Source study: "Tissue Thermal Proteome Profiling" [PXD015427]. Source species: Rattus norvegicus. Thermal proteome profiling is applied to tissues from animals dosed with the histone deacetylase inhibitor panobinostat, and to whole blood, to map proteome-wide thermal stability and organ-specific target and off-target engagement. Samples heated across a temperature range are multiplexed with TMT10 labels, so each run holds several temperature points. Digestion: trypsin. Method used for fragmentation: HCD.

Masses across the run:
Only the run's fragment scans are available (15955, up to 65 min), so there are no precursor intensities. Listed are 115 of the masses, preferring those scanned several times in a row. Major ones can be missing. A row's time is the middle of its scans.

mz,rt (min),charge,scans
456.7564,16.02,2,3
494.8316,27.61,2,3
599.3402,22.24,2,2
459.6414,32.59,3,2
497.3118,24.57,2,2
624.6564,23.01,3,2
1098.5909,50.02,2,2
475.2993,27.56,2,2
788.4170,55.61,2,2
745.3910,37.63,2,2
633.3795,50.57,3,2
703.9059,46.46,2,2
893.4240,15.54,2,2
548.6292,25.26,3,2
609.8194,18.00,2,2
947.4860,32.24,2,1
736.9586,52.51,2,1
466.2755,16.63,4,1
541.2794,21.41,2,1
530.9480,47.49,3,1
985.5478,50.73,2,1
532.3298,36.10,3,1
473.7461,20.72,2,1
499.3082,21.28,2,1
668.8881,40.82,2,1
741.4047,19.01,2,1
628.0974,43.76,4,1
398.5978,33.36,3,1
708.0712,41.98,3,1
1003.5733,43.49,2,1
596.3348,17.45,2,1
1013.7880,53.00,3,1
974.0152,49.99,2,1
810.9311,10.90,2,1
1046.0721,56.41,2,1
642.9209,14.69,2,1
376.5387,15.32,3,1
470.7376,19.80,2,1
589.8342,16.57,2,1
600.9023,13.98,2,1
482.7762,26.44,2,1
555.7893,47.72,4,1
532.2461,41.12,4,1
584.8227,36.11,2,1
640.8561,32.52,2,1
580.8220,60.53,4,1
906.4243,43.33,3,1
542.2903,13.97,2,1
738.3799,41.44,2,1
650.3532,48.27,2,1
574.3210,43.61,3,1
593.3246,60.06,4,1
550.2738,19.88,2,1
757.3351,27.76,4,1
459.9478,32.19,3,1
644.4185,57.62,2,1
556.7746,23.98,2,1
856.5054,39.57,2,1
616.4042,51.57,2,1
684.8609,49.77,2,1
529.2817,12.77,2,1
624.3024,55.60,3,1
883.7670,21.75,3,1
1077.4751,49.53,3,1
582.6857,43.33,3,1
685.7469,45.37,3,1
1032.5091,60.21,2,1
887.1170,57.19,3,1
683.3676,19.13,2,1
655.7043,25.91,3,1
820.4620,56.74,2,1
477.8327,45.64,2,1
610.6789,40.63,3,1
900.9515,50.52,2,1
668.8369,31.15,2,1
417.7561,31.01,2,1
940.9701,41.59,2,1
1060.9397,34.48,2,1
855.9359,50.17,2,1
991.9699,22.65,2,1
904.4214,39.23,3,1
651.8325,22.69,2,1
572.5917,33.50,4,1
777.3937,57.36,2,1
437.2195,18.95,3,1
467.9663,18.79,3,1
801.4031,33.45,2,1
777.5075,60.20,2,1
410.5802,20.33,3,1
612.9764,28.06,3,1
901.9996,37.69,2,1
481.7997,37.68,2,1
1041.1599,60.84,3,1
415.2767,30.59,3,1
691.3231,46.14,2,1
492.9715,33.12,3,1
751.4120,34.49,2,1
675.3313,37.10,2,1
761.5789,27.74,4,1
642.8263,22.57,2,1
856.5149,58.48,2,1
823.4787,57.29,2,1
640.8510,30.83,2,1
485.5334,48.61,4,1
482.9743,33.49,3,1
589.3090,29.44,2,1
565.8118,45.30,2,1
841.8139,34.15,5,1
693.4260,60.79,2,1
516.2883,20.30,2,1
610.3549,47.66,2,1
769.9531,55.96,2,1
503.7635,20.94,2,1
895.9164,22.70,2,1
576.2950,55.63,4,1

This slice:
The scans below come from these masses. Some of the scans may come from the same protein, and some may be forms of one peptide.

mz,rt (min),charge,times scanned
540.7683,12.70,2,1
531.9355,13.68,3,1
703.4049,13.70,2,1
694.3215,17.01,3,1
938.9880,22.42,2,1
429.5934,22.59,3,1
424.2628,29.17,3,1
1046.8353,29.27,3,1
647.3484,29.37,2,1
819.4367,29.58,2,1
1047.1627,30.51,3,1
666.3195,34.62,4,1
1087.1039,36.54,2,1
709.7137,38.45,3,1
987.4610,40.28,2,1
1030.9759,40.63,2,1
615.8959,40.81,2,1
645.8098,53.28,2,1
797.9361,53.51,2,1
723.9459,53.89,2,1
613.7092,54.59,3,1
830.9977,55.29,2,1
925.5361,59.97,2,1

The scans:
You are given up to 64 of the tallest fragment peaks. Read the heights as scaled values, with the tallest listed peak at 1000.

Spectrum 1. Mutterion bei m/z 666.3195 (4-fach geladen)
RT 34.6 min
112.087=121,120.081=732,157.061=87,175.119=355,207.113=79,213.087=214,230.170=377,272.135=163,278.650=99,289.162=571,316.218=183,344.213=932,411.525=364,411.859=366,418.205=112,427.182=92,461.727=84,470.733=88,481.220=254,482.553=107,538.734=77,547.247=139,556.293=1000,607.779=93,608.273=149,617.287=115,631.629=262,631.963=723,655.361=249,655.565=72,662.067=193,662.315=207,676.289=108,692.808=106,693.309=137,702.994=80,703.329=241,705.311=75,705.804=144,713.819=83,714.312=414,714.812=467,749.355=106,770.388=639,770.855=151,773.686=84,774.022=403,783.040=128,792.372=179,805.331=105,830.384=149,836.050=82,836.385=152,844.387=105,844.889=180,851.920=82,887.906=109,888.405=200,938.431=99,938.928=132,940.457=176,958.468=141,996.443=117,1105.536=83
Leading candidate: (tmt)-NPDVDTSFLPDRDREEEENR (0.99)
Fragment assignments: 112.087 (immonium R-NH3) | 120.081 (immonium F) | 175.119 (y1) | 213.087 (internal PD) | 230.170 (cleaved tag) | 272.135 (y2-NH3) | 289.162 (y2) | 316.218 (a1) | 344.213 (b1) | 411.525 (y9+++) | 411.859 (y9+++ iso1) | 418.205 (y3) | 427.182 (internal PDVD) | 481.220 (y7++) | 538.734 (y8++) | 547.247 (y4) | 556.293 (b3) | 607.779 (y9-H2O++) | 608.273 (y9-NH3++) | 631.629 (y15+++) | 655.361 (b4) | 662.067 (precursor-NH3++++) | 662.315 (precursor-NH3++++ iso1) | 676.289 (y5) | 702.994 (y17+++) | 713.819 (y11-H2O++) | 714.312 (y11-NH3++) | 714.812 (y11-NH3++ iso1) | 770.388 (b5) | 770.855 (y12-NH3++) | 773.686 (y19+++) | 805.331 (y6) | 844.387 (y13-NH3++) | 844.889 (y13-NH3++ iso1) | 887.906 (y14-NH3++) | 888.405 (y14-NH3++ iso1) | 938.431 (y15-NH3++) | 938.928 (y15-NH3++ iso1) | 940.457 (b7-H2O) | 958.468 (b7) | 1105.536 (b8)

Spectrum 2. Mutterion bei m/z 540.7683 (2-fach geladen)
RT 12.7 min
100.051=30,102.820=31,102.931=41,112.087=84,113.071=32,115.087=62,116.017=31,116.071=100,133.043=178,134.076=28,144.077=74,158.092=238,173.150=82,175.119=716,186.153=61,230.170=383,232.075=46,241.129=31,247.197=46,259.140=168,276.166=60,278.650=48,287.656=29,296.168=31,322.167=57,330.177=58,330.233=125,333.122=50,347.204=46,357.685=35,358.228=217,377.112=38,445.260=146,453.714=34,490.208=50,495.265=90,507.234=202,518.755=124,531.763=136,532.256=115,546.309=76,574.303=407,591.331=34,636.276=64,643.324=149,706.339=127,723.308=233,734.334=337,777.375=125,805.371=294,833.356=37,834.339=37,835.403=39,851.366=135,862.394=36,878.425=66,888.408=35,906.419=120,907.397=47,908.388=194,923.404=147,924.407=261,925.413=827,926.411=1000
Leading candidate: (tmt)-QSEC(cam)ATR (0.99)
Fragment assignments: 112.087 (immonium R-NH3) | 133.043 (immonium C(cam)) | 158.092 (y1-NH3) | 175.119 (y1) | 230.170 (cleaved tag) | 232.075 (internal C(cam)A) | 259.140 (y2-NH3) | 276.166 (y2) | 330.177 (y3-NH3) | 330.233 (a1) | 333.122 (internal C(cam)AT) | 347.204 (y3) | 358.228 (b1) | 377.112 (internal SEC(cam)) | 445.260 (b2) | 490.208 (y4-NH3) | 507.234 (y4) | 531.763 (precursor-H2O++) | 532.256 (precursor-NH3++) | 546.309 (a3) | 574.303 (b3) | 636.276 (y5) | 706.339 (a4) | 723.308 (y6) | 734.334 (b4) | 777.375 (a5) | 805.371 (b5) | 878.425 (a6) | 888.408 (b6-H2O) | 906.419 (b6)

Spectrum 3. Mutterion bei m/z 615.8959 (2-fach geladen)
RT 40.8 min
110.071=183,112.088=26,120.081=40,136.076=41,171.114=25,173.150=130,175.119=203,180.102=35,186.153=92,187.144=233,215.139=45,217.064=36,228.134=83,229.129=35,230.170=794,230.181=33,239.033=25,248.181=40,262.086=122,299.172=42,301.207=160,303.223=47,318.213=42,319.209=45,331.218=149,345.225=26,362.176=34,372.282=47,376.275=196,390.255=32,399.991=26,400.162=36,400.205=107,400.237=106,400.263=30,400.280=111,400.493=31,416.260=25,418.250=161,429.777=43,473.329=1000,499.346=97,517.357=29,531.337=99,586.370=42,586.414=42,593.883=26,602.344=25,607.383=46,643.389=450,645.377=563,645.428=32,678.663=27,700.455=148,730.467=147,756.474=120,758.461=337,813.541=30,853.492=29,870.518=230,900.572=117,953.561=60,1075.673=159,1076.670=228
Leading candidate: (tmt)-TSINIPK(tmt) (0.99)
Fragment assignments: 230.170 (cleaved tag) | 303.223 (a1) | 331.218 (b1) | 376.275 (y1) | 390.255 (a2) | 400.237 (b2-H2O) | 418.250 (b2) | 473.329 (y2) | 531.337 (b3) | 586.414 (y3) | 607.383 (precursor-NH3++) | 645.377 (b4) | 700.455 (y4) | 730.467 (a5) | 758.461 (b5) | 813.541 (y5) | 900.572 (y6)

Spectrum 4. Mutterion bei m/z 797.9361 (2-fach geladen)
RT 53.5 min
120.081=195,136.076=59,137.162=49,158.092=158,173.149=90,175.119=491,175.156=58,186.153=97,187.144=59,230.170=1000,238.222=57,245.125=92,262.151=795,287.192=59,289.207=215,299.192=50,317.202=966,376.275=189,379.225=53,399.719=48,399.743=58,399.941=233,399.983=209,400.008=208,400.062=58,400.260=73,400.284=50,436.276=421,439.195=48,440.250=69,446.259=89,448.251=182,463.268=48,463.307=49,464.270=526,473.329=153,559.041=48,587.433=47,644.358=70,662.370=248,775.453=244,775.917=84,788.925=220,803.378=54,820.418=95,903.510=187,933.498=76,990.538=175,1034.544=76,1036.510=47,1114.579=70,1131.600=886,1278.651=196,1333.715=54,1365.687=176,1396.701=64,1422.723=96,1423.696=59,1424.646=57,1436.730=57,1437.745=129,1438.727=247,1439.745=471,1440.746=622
Leading candidate: (tmt)-SFPTLQSLTESR (0.99)
Fragment assignments: 120.081 (immonium F) | 158.092 (y1-NH3) | 175.119 (y1) | 230.170 (cleaved tag) | 245.125 (y2-NH3) | 262.151 (y2) | 289.207 (a1) | 317.202 (b1) | 436.276 (a2) | 440.250 (internal PTLQ) | 446.259 (b2-H2O) | 464.270 (b2) | 644.358 (b4-H2O) | 662.370 (b4) | 775.453 (b5) | 788.925 (precursor-H2O++) | 803.378 (y7-NH3) | 820.418 (y7) | 903.510 (b6) | 933.498 (y8) | 990.538 (b7) | 1034.544 (y9) | 1114.579 (y10-NH3) | 1131.600 (y10) | 1278.651 (y11) | 1333.715 (b10)

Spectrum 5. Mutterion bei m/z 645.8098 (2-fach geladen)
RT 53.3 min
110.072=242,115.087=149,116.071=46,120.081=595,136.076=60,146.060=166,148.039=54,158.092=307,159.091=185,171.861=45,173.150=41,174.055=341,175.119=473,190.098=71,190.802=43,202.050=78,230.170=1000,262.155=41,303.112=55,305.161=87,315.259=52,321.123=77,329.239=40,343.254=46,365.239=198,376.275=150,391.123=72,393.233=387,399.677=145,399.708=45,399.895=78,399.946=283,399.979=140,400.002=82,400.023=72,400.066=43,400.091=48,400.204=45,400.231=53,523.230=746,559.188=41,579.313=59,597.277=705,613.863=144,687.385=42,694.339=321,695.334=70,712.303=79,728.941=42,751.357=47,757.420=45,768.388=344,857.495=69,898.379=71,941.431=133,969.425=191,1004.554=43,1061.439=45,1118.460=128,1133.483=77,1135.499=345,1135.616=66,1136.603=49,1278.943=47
Leading candidate: (tmt)-YWDGW(diox)FR (0.90)
Fragment assignments: 120.081 (immonium F) | 136.076 (immonium Y) | 158.092 (y1-NH3) | 159.091 (immonium W) | 175.119 (y1) | 230.170 (cleaved tag) | 305.161 (y2-NH3) | 365.239 (a1) | 391.123 (internal DGW(diox)) | 393.233 (b1) | 523.230 (y3-NH3) | 579.313 (b2) | 597.277 (y4) | 694.339 (b3) | 712.303 (y5) | 751.357 (b4) | 898.379 (y6) | 941.431 (a5) | 969.425 (b5)

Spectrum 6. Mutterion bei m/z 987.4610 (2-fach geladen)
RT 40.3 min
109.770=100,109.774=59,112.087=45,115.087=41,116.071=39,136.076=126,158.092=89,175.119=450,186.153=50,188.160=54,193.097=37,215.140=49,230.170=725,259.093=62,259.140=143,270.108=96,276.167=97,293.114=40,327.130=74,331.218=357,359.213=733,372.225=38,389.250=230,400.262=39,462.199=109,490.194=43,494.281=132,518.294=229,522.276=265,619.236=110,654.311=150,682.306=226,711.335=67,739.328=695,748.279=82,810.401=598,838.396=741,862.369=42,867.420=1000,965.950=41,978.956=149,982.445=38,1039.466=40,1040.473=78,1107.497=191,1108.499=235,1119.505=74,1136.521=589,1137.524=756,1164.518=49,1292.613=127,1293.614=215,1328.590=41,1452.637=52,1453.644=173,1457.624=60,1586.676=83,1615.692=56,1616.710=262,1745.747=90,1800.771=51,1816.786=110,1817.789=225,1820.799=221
Leading candidate: (tmt)-EYC(cam)GVPGDGYEELTR (0.99)
Fragment assignments: 112.087 (immonium R-NH3) | 136.076 (immonium Y) | 158.092 (y1-NH3) | 175.119 (y1) | 215.140 (internal LT) | 230.170 (cleaved tag) | 259.093 (internal EE) | 259.140 (y2-NH3) | 270.108 (internal PGD) | 276.167 (y2) | 293.114 (internal YE) | 327.130 (internal PGDG) | 331.218 (a1) | 359.213 (b1) | 372.225 (y3-NH3) | 389.250 (y3) | 490.194 (internal PGDGY) | 494.281 (a2) | 518.294 (y4) | 522.276 (b2) | 619.236 (internal PGDGYE) | 654.311 (a3) | 682.306 (b3) | 711.335 (a4) | 739.328 (b4) | 810.401 (y6) | 838.396 (b5) | 867.420 (y7) | 982.445 (y8) | 1039.466 (y9) | 1107.497 (b8) | 1108.499 (b8 iso1) | 1136.521 (y10) | 1137.524 (y10 iso1) | 1164.518 (b9) | 1292.613 (y12) | 1452.637 (y13) | 1615.692 (y14)

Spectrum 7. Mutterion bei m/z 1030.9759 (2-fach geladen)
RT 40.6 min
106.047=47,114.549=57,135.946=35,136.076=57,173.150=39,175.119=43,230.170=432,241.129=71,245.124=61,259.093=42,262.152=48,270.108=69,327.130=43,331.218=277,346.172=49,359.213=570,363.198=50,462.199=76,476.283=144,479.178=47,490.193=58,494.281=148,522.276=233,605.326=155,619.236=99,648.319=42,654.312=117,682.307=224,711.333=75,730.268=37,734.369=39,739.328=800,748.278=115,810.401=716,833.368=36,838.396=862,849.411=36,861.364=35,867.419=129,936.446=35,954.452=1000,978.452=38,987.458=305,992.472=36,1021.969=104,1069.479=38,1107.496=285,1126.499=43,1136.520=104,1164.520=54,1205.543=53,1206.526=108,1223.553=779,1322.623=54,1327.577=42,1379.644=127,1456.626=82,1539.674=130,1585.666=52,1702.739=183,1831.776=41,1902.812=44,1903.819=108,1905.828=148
Against scan 6, the neutral mass is about 87.03 Da heavier. Shared peaks include scan 6's b1, b2, b3, b4, b5, b8 and b9. Shifted by that mass: that scan's y1 to 262.152 (y2 here), y2 to 363.198 (y3 here), y3 to 476.283 (y4 here), y4 to 605.326 (y5 here), y7 to 954.452 (y8 here).
Leading candidate: (tmt)-EYC(cam)GVPGDGYEELTRS (0.99)
Fragment assignments: 136.076 (immonium Y) | 230.170 (cleaved tag) | 245.124 (y2-NH3) | 259.093 (internal EE) | 262.152 (y2) | 270.108 (internal PGD) | 327.130 (internal PGDG) | 331.218 (a1) | 346.172 (y3-NH3) | 359.213 (b1) | 363.198 (y3) | 476.283 (y4) | 479.178 (internal GYEE) | 490.193 (internal PGDGY) | 494.281 (a2) | 522.276 (b2) | 605.326 (y5) | 619.236 (internal PGDGYE) | 654.312 (a3) | 682.307 (b3) | 711.333 (a4) | 734.369 (y6) | 739.328 (b4) | 810.401 (a5) | 838.396 (b5) | 936.446 (y8-H2O) | 954.452 (y8) | 978.452 (b15++) | 992.472 (b7) | 1021.969 (precursor-H2O++) | 1069.479 (y9) | 1107.496 (b8) | 1126.499 (y10) | 1136.520 (a9) | 1164.520 (b9) | 1205.543 (y11-H2O) | 1206.526 (y11-NH3) | 1223.553 (y11) | 1322.623 (y12) | 1327.577 (b10) | 1379.644 (y13) | 1456.626 (b11) | 1539.674 (y14) | 1585.666 (b12) | 1702.739 (y15)

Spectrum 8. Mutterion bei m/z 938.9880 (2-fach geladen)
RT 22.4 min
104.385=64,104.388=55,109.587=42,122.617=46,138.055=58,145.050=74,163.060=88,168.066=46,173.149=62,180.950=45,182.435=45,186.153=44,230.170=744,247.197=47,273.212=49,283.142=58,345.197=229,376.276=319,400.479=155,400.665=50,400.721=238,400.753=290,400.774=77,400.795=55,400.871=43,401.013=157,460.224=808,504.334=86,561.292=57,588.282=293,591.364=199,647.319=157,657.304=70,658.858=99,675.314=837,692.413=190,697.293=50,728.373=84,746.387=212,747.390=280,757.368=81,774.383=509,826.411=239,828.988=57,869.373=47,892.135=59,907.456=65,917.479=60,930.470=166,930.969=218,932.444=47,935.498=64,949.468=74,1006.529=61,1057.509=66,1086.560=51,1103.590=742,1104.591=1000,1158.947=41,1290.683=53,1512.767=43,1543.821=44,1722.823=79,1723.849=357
Leading candidate: (tmt)-DDQSVPANETSQK(tmt) (0.99)
Fragment assignments: 230.170 (cleaved tag) | 283.142 (internal PAN) | 345.197 (b1) | 376.276 (y1) | 460.224 (b2) | 504.334 (y2) | 588.282 (b3) | 591.364 (y3) | 647.319 (a4) | 657.304 (b4-H2O) | 675.314 (b4) | 692.413 (y4) | 746.387 (a5) | 774.383 (b5) | 930.470 (precursor-NH3++) | 930.969 (precursor-NH3++ iso1) | 935.498 (y6) | 1006.529 (y7) | 1086.560 (y8-NH3) | 1103.590 (y8) | 1104.591 (y8 iso1)

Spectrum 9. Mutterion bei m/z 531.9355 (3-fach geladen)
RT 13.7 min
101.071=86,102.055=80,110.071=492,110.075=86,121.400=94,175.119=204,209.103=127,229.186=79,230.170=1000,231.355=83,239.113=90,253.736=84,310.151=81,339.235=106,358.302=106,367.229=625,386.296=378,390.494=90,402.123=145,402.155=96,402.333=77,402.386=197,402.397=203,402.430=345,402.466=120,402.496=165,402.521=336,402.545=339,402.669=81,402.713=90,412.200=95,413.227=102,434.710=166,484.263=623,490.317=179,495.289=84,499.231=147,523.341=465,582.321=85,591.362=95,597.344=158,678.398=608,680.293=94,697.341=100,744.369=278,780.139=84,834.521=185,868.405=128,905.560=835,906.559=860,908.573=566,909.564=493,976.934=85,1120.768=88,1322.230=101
Leading candidate: (tmt)-HQSDGNEIAHTR (0.99)
Fragment assignments: 101.071 (immonium Q) | 102.055 (immonium E) | 110.071 (immonium H) | 175.119 (y1) | 230.170 (cleaved tag) | 310.151 (internal AHT) | 339.235 (a1) | 367.229 (b1) | 413.227 (y3) | 434.710 (b6++) | 484.263 (y4) | 495.289 (b2) | 499.231 (b7++) | 582.321 (b3) | 597.344 (y5) | 697.341 (b4) | 868.405 (b6)

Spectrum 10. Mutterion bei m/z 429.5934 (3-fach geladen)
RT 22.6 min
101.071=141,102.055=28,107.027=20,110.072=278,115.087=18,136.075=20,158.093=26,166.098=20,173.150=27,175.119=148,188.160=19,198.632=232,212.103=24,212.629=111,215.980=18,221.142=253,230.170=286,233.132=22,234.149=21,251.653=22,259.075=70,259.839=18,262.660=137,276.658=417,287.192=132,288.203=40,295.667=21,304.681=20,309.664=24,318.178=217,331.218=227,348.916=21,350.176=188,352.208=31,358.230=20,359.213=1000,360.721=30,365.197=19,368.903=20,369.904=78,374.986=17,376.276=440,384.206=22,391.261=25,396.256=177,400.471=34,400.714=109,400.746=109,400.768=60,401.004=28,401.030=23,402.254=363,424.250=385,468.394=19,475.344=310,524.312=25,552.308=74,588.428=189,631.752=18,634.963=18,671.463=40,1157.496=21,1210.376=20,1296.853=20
Leading candidate: (tmt)-GHQM(ox)LVK(tmt) (0.99)
Fragment assignments: 101.071 (immonium Q) | 110.072 (immonium H) | 212.629 (b2++) | 230.170 (cleaved tag) | 276.658 (b3++) | 287.192 (b1) | 350.176 (b4++) | 376.276 (y1) | 396.256 (a2) | 424.250 (b2) | 475.344 (y2) | 524.312 (a3) | 552.308 (b3) | 588.428 (y3) | 671.463 (y4-CH4SO)

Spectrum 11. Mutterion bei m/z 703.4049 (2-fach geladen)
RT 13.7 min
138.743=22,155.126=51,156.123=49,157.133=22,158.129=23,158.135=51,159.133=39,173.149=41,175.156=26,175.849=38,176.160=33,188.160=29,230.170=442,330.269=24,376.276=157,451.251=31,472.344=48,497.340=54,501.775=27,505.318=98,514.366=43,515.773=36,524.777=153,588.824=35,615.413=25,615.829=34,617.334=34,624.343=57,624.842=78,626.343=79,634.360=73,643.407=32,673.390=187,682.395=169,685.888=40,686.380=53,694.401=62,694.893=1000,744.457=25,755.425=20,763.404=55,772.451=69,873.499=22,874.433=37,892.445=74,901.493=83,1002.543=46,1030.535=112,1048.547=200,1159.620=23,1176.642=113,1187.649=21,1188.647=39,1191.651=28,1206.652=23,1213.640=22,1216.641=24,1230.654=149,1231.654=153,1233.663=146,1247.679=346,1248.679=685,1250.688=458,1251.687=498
Leading candidate: unidentified

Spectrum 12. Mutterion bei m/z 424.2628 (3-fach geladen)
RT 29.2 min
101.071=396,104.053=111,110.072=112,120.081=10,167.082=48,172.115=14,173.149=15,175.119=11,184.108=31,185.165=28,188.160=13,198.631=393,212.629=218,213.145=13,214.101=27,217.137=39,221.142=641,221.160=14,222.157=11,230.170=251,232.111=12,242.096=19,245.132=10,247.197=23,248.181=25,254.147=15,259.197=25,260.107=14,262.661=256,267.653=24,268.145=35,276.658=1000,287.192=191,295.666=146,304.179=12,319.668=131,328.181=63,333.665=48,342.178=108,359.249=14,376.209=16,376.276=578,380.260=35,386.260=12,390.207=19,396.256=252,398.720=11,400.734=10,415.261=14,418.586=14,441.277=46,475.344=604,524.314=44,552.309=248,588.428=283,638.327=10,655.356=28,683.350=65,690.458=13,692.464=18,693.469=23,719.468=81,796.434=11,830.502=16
Against scan 10, this peptide measures about 15.99 Da lighter. Shared peaks include that scan's b1, b2++, b3, b3++, y1, y2 and y3. Moved by the same mass, divided by the ion's charge: scan 10's b4++ to 342.178.
Leading candidate: (tmt)-GHQMLVK(tmt) (0.99)
Fragment assignments: 101.071 (immonium Q) | 104.053 (immonium M) | 110.072 (immonium H) | 212.629 (b2++) | 217.137 (internal ML-CO) | 230.170 (cleaved tag) | 232.111 (internal QM-CO) | 245.132 (internal ML) | 259.197 (a1) | 260.107 (internal QM) | 267.653 (b3-H2O++) | 268.145 (b3-NH3++) | 276.658 (b3++) | 287.192 (b1) | 333.665 (b4-NH3++) | 342.178 (b4++) | 359.249 (y1-NH3) | 376.276 (y1) | 390.207 (b5-NH3++) | 396.256 (a2) | 398.720 (b5++) | 418.586 (precursor-NH3+++) | 475.344 (y2) | 524.314 (a3) | 552.309 (b3) | 588.428 (y3) | 655.356 (a4) | 683.350 (b4) | 719.468 (y4) | 796.434 (b5) | 830.502 (y5-NH3)

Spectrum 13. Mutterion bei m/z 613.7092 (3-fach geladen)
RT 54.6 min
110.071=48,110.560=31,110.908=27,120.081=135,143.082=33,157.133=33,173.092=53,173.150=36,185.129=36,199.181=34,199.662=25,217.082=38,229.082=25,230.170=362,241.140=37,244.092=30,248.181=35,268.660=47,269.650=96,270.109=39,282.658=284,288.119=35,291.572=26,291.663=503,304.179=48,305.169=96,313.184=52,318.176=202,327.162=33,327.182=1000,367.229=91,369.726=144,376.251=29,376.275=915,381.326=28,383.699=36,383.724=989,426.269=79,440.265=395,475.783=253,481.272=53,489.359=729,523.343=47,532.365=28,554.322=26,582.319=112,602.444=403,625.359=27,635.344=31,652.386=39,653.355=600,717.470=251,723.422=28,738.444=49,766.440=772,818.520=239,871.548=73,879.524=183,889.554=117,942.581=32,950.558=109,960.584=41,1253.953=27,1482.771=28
Leading candidate: (tmt)-HNTALLAATDLLK(tmt) (0.99)
Fragment assignments: 110.071 (immonium H) | 143.082 (internal AA) | 157.133 (internal AL-CO) | 173.092 (internal TA) | 185.129 (internal AL) | 217.082 (internal TD) | 230.170 (cleaved tag) | 241.140 (b2++) | 270.109 (internal ATD-H2O) | 282.658 (b3-H2O++) | 288.119 (internal ATD) | 291.663 (b3++) | 318.176 (b4-H2O++) | 327.182 (b4++) | 367.229 (b1) | 376.275 (y1) | 383.724 (b5++) | 440.265 (b6++) | 475.783 (b7++) | 481.272 (b2) | 489.359 (y2) | 554.322 (a3) | 582.319 (b3) | 602.444 (y3) | 625.359 (a4) | 635.344 (b4-H2O) | 653.355 (b4) | 717.470 (y4) | 723.422 (b12-H2O++) | 738.444 (a5) | 766.440 (b5) | 818.520 (y5) | 871.548 (y6-H2O) | 879.524 (b6) | 889.554 (y6) | 942.581 (y7-H2O) | 950.558 (b7) | 960.584 (y7)

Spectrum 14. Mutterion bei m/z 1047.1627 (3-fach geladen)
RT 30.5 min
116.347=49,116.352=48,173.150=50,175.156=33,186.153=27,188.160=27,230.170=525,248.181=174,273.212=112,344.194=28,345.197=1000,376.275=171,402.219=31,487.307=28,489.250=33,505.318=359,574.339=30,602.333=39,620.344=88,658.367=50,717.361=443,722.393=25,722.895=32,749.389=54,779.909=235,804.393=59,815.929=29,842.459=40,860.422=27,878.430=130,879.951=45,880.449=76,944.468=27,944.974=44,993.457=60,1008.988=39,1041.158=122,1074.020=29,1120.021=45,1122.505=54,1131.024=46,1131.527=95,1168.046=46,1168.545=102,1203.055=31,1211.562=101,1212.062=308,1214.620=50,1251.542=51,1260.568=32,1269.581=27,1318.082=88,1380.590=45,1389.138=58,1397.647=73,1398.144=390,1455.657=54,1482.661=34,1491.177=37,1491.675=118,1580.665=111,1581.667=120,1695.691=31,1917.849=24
Leading candidate: (tmt)-N(deam)GSLDSPGK(tmt)QDAEEEEDEEDEK(tmt) picked at isotope +1 (0.90)
Fragment assignments: 230.170 (cleaved tag) | 345.197 (b1) | 376.275 (y1) | 402.219 (b2) | 487.307 (y2-H2O) | 489.250 (b3) | 505.318 (y2) | 574.339 (a4) | 602.333 (b4) | 620.344 (y3) | 658.367 (b9++) | 717.361 (b5) | 722.393 (b10++) | 722.895 (b10++ iso1) | 749.389 (y4) | 779.909 (b11++) | 804.393 (b6) | 860.422 (y5-H2O) | 878.430 (y5) | 879.951 (b13++) | 880.449 (b13++ iso1) | 944.468 (b14++) | 944.974 (b14++ iso1) | 993.457 (y6) | 1008.988 (b15++) | 1041.158 (precursor-NH3+++) | 1122.505 (y7) | 1131.024 (b17++) | 1131.527 (b17++ iso1) | 1168.046 (y16++) | 1168.545 (y16++ iso1) | 1203.055 (y17-NH3++) | 1211.562 (y17++) | 1212.062 (y17++ iso1) | 1251.542 (y8) | 1260.568 (y18-NH3++) | 1380.590 (y9) | 1389.138 (y21-NH3++) | 1397.647 (y21++) | 1398.144 (y21++ iso1) | 1580.665 (y11) | 1581.667 (y11 iso1) | 1695.691 (y12)

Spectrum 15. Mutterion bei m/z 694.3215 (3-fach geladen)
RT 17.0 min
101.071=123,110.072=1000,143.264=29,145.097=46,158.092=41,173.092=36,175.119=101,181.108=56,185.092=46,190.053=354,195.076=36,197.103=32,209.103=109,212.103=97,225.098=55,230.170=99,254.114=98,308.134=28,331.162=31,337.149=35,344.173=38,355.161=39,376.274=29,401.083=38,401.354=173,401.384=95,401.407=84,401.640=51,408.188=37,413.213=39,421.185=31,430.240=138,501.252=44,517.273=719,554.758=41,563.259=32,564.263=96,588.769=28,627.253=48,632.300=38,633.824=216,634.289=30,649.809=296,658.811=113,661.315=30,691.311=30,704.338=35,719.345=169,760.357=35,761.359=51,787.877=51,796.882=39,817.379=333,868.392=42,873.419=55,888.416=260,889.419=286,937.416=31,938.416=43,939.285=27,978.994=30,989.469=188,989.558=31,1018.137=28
Leading candidate: (ac)-M(ox)QTAHAGLSHTAGGADSPTGR (0.99)
Fragment assignments: 101.071 (immonium Q) | 110.072 (immonium H) | 145.097 (internal TA-CO) | 158.092 (y1-NH3) | 173.092 (internal TA) | 175.119 (y1) | 181.108 (internal AH-CO) | 185.092 (internal SP) | 190.053 (b1) | 197.103 (internal SH-CO) | 209.103 (internal AH) | 225.098 (internal SH) | 254.114 (b2-CH4SO) | 355.161 (b3-CH4SO) | 413.213 (y4-NH3) | 430.240 (y4) | 517.273 (y5) | 554.758 (y12-H2O++) | 563.259 (b5-CH4SO) | 627.253 (b5) | 632.300 (y6) | 634.289 (b6-CH4SO) | 691.311 (b7-CH4SO) | 719.345 (y16-NH3++) | 760.357 (y8) | 817.379 (y9) | 868.392 (b8) | 873.419 (y19-H2O++) | 888.416 (y10) | 889.419 (y10 iso1) | 937.416 (b9-H2O) | 989.469 (y11)

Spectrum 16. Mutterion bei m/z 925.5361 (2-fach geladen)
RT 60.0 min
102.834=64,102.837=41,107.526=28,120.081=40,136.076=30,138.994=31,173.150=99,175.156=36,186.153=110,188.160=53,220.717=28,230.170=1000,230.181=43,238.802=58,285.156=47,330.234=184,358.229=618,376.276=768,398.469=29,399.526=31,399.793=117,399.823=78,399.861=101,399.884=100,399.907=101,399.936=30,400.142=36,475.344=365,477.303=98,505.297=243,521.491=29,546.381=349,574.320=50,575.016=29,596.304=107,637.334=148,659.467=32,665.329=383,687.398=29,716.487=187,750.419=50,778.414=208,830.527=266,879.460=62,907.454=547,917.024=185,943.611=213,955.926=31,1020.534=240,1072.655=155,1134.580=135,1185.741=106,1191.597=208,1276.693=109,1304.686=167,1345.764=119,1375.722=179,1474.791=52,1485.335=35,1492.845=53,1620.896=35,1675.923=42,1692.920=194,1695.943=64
Leading candidate: (tmt)-QFC(cam)LELNGLAVK(tmt) (0.99)
Fragment assignments: 120.081 (immonium F) | 230.170 (cleaved tag) | 285.156 (internal LNG) | 330.234 (a1) | 358.229 (b1) | 376.276 (y1) | 475.344 (y2) | 477.303 (a2) | 505.297 (b2) | 546.381 (y3) | 637.334 (a3) | 659.467 (y4) | 665.329 (b3) | 716.487 (y5) | 750.419 (a4) | 778.414 (b4) | 830.527 (y6) | 879.460 (a5) | 907.454 (b5) | 917.024 (precursor-NH3++) | 943.611 (y7) | 1020.534 (b6) | 1072.655 (y8) | 1134.580 (b7) | 1185.741 (y9) | 1191.597 (b8) | 1276.693 (a9) | 1304.686 (b9) | 1345.764 (y10) | 1375.722 (b10) | 1474.791 (b11) | 1492.845 (y11)

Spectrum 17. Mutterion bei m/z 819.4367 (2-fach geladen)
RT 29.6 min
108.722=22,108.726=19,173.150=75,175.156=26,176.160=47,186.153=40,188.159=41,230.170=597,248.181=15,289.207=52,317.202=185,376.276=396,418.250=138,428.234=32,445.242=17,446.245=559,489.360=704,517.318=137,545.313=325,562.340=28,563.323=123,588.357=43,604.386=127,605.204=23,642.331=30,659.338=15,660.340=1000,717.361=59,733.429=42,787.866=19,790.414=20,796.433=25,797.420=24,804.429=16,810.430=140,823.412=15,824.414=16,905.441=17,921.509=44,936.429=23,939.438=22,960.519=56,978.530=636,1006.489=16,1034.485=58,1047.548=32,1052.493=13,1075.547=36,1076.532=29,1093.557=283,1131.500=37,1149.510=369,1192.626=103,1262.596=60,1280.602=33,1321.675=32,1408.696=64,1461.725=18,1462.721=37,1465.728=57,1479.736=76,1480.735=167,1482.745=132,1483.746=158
Leading candidate: (tmt)-SEVN(deam)GTSEDIK(tmt) (0.99)
Fragment assignments: 230.170 (cleaved tag) | 289.207 (a1) | 317.202 (b1) | 376.276 (y1) | 418.250 (a2) | 428.234 (b2-H2O) | 446.245 (b2) | 489.360 (y2) | 517.318 (a3) | 545.313 (b3) | 604.386 (y3) | 642.331 (b4-H2O) | 660.340 (b4) | 717.361 (b5) | 733.429 (y4) | 810.430 (precursor-H2O++) | 905.441 (b7) | 921.509 (y6) | 960.519 (y7-H2O) | 978.530 (y7) | 1006.489 (a8) | 1034.485 (b8) | 1075.547 (y8-H2O) | 1076.532 (y8-NH3) | 1093.557 (y8) | 1131.500 (b9-H2O) | 1149.510 (b9) | 1192.626 (y9) | 1262.596 (b10) | 1321.675 (y10)

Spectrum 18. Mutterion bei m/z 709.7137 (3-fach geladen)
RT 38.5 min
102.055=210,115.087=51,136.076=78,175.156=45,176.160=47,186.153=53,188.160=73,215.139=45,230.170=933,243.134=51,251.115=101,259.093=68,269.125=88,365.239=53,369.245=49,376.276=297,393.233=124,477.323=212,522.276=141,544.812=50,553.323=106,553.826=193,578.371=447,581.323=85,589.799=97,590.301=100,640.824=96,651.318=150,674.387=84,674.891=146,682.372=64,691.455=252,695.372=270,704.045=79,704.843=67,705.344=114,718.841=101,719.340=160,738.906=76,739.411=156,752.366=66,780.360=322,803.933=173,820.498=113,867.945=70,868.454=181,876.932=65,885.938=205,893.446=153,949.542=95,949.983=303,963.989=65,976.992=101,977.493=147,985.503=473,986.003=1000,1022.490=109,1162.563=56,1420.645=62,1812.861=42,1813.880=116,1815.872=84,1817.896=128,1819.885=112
Leading candidate: (tmt)-YEEELEREEITTK(tmt) (0.99)
Fragment assignments: 102.055 (immonium E) | 136.076 (immonium Y) | 230.170 (cleaved tag) | 365.239 (a1) | 376.276 (y1) | 393.233 (b1) | 477.323 (y2) | 522.276 (b2) | 544.812 (y7-NH3++) | 553.323 (y7++) | 578.371 (y3) | 589.799 (b7++) | 590.301 (b7++ iso1) | 651.318 (b3) | 674.387 (y9++) | 691.455 (y4) | 718.841 (b9++) | 719.340 (b9++ iso1) | 738.906 (y10++) | 752.366 (a4) | 780.360 (b4) | 820.498 (y5) | 867.945 (y12++) | 893.446 (b5) | 949.542 (y6) | 1022.490 (b6)

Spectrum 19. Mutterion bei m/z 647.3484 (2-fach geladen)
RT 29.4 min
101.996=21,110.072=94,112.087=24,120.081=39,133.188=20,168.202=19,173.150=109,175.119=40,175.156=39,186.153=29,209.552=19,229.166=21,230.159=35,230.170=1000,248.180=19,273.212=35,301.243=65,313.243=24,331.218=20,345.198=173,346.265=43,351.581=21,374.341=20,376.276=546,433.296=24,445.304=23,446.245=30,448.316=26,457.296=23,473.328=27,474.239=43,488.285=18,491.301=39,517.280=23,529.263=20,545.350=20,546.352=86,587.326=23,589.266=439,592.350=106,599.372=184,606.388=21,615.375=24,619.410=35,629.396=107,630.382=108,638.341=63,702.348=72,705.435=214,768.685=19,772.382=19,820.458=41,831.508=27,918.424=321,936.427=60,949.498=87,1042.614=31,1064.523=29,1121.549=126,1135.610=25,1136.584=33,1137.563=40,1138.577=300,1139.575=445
Leading candidate: (tmt)-DEDLTDK(tmt) (0.99)
Fragment assignments: 230.170 (cleaved tag) | 345.198 (b1) | 376.276 (y1) | 446.245 (a2) | 474.239 (b2) | 491.301 (y2) | 589.266 (b3) | 592.350 (y3) | 638.341 (precursor-H2O++) | 702.348 (b4) | 705.435 (y4) | 820.458 (y5) | 918.424 (b6) | 949.498 (y6)

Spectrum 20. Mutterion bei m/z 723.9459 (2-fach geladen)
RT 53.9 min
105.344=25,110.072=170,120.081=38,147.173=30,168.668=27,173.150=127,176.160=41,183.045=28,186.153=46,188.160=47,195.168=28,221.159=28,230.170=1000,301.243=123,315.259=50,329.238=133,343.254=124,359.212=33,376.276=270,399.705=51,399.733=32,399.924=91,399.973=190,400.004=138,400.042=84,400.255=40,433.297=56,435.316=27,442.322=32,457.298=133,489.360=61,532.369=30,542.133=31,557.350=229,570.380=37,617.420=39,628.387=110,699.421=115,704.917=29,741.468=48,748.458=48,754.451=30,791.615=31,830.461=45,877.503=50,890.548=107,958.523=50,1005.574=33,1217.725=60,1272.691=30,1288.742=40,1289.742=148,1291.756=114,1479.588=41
Leading candidate: (tmt)-LNIEMQLK(tmt) (0.90)
Fragment assignments: 230.170 (cleaved tag) | 315.259 (a1) | 343.254 (b1) | 376.276 (y1) | 457.298 (b2) | 489.360 (y2) | 570.380 (b3) | 617.420 (y3) | 699.421 (b4) | 748.458 (y4) | 830.461 (b5) | 877.503 (y5) | 958.523 (b6)

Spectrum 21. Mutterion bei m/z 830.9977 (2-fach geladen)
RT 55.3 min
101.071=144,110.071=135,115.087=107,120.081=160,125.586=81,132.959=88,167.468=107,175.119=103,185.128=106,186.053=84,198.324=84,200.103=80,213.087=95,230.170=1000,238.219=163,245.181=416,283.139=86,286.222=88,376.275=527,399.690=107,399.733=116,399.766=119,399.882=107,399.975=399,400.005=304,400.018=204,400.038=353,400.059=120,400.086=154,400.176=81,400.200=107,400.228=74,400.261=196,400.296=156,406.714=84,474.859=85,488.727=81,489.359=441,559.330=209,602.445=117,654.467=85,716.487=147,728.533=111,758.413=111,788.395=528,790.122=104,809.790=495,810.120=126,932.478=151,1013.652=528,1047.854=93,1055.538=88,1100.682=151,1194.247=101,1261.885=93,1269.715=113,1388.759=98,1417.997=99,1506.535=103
Leading candidate: (tmt)-SNEDLRNLIK(tmt) picked at isotope +1 (0.99)
Fragment assignments: 230.170 (cleaved tag) | 376.275 (y1) | 489.359 (y2) | 602.445 (y3) | 716.487 (y4) | 788.395 (b5) | 1100.682 (y7)

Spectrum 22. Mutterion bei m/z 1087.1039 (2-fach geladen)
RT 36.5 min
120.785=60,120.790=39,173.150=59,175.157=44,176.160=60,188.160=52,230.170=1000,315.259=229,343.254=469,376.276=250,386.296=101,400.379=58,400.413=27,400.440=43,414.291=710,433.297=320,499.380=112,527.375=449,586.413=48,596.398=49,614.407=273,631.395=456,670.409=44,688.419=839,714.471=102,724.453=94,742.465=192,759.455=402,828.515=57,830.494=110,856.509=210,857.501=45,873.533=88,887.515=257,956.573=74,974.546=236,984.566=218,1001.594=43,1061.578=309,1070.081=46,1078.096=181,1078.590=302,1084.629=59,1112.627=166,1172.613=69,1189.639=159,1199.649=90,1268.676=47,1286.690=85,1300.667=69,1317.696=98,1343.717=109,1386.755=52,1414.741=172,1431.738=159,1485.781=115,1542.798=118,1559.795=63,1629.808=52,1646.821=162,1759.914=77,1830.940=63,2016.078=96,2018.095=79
Leading candidate: (tmt)-LALSQNQQSSGAAGPTGK(tmt) (0.99)
Fragment assignments: 230.170 (cleaved tag) | 315.259 (a1) | 343.254 (b1) | 376.276 (y1) | 386.296 (a2) | 414.291 (b2) | 433.297 (y2) | 499.380 (a3) | 527.375 (b3) | 586.413 (a4) | 596.398 (b4-H2O) | 614.407 (b4) | 631.395 (y4) | 670.409 (y5-H2O) | 688.419 (y5) | 714.471 (a5) | 724.453 (b5-H2O) | 742.465 (b5) | 759.455 (y6) | 828.515 (a6) | 830.494 (y7) | 856.509 (b6) | 887.515 (y8) | 956.573 (a7) | 974.546 (y9) | 984.566 (b7) | 1061.578 (y10) | 1078.096 (precursor-H2O++) | 1078.590 (precursor-NH3++) | 1084.629 (a8) | 1112.627 (b8) | 1172.613 (y11-NH3) | 1189.639 (y11) | 1199.649 (b9) | 1268.676 (b10-H2O) | 1286.690 (b10) | 1300.667 (y12-NH3) | 1317.696 (y12) | 1343.717 (b11) | 1386.755 (a12) | 1414.741 (b12) | 1431.738 (y13) | 1485.781 (b13) | 1542.798 (b14) | 1559.795 (y14) | 1629.808 (y15-NH3) | 1646.821 (y15) | 1759.914 (y16) | 1830.940 (y17)

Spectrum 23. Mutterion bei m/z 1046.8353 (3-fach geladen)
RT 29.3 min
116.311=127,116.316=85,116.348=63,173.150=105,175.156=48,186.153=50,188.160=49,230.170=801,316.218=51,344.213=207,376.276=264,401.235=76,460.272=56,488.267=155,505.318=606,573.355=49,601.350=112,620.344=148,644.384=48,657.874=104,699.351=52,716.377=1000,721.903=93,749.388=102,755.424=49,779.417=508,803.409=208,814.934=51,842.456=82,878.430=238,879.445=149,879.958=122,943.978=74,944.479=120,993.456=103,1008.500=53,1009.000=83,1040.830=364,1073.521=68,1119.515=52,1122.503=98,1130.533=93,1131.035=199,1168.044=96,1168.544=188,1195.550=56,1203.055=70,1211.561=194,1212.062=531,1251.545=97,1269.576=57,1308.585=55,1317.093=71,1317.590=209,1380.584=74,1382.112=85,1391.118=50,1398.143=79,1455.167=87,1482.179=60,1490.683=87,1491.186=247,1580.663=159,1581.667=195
Leading candidate: (tmt)-NGSLDSPGK(tmt)QDAEEEEDEEDEK(tmt) picked at isotope +1 (0.99)
Fragment assignments: 230.170 (cleaved tag) | 316.218 (a1) | 344.213 (b1) | 376.276 (y1) | 401.235 (b2) | 460.272 (a3) | 488.267 (b3) | 505.318 (y2) | 573.355 (a4) | 601.350 (b4) | 620.344 (y3) | 657.874 (b9++) | 699.351 (b5-NH3) | 716.377 (b5) | 721.903 (b10++) | 749.388 (y4) | 755.424 (internal PGK(tmt)QD) | 779.417 (b11++) | 803.409 (b6) | 814.934 (b12++) | 878.430 (y5) | 943.978 (b14++) | 944.479 (b14++ iso1) | 993.456 (y6) | 1008.500 (b15++) | 1009.000 (b15++ iso1) | 1040.830 (precursor-NH3+++) | 1119.515 (y15++) | 1122.503 (y7) | 1130.533 (b17++) | 1131.035 (b17++ iso1) | 1168.044 (y16++) | 1168.544 (y16++ iso1) | 1203.055 (y17-NH3++) | 1211.561 (y17++) | 1212.062 (y17++ iso1) | 1251.545 (y8) | 1308.585 (b20-NH3++) | 1317.093 (b20++) | 1317.590 (b20++ iso1) | 1380.584 (y9) | 1580.663 (y11) | 1581.667 (y11 iso1)

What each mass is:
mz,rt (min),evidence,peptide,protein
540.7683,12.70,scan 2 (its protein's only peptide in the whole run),(tmt)-QSEC(cam)ATR,Trappc11 (rests on one peptide)
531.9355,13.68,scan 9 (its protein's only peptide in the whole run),(tmt)-HQSDGNEIAHTR,Sipa1l1 (rests on one peptide)
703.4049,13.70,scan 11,no label,-
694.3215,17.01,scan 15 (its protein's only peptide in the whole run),(ac)-M(ox)QTAHAGLSHTAGGADSPTGR,Lage3 (rests on one peptide)
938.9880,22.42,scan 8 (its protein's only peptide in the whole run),(tmt)-DDQSVPANETSQK(tmt),Mrps31 (rests on one peptide)
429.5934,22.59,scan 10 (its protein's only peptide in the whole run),(tmt)-GHQM(ox)LVK(tmt),Cherp (rests on one peptide)
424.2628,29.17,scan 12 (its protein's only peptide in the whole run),(tmt)-GHQMLVK(tmt),Cherp (rests on one peptide)
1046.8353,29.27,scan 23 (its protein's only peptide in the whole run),(tmt)-NGSLDSPGK(tmt)QDAEEEEDEEDEK(tmt) picked at isotope +1,Nudc (rests on one peptide)
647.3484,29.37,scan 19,(tmt)-DEDLTDK(tmt),Ikbip
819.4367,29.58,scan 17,(tmt)-SEVN(deam)GTSEDIK(tmt),Luc7l3
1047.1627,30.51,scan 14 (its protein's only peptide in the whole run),(tmt)-N(deam)GSLDSPGK(tmt)QDAEEEEDEEDEK(tmt) picked at isotope +1,Nudc (rests on one peptide)
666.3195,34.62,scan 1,(tmt)-NPDVDTSFLPDRDREEEENR,Fam50a
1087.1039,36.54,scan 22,(tmt)-LALSQNQQSSGAAGPTGK(tmt),Luc7l3
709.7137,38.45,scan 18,(tmt)-YEEELEREEITTK(tmt),Fam50a
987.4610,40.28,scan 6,(tmt)-EYC(cam)GVPGDGYEELTR,Ambp
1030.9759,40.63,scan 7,(tmt)-EYC(cam)GVPGDGYEELTRS,Ambp
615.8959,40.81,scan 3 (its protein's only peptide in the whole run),(tmt)-TSINIPK(tmt),Ascc1 (rests on one peptide)
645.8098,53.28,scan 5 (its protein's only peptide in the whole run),(tmt)-YWDGW(diox)FR,Ppme1 (rests on one peptide)
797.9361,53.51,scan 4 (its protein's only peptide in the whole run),(tmt)-SFPTLQSLTESR,Runx3 (rests on one peptide)
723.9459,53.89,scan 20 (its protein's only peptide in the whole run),(tmt)-LNIEMQLK(tmt),Phf8 (rests on one peptide)
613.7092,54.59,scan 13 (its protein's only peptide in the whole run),(tmt)-HNTALLAATDLLK(tmt),Coq6 (rests on one peptide)
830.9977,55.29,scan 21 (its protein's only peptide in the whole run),(tmt)-SNEDLRNLIK(tmt) picked at isotope +1,Lamb1 (rests on one peptide)
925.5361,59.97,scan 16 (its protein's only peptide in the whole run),(tmt)-QFC(cam)LELNGLAVK(tmt),Mob4 (rests on one peptide)

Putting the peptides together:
- Scans 1 and 18: 2 peptides of Similar to XAP-5 protein (Predicted), isoform CRA_a (Fam50a, A6KRQ9). These scans cover residues 140-152 and 159-178 of its 339 residues.
- Scans 6 and 7: 2 peptides of Protein AMBP (Ambp, Q64240). These scans cover residues 334-349 of its 349 residues.
- Scans 17 and 22: 2 peptides of Luc7-like protein (Luc7l3, D3ZFB2). These scans cover residues 107-124 and 414-424 of its 491 residues.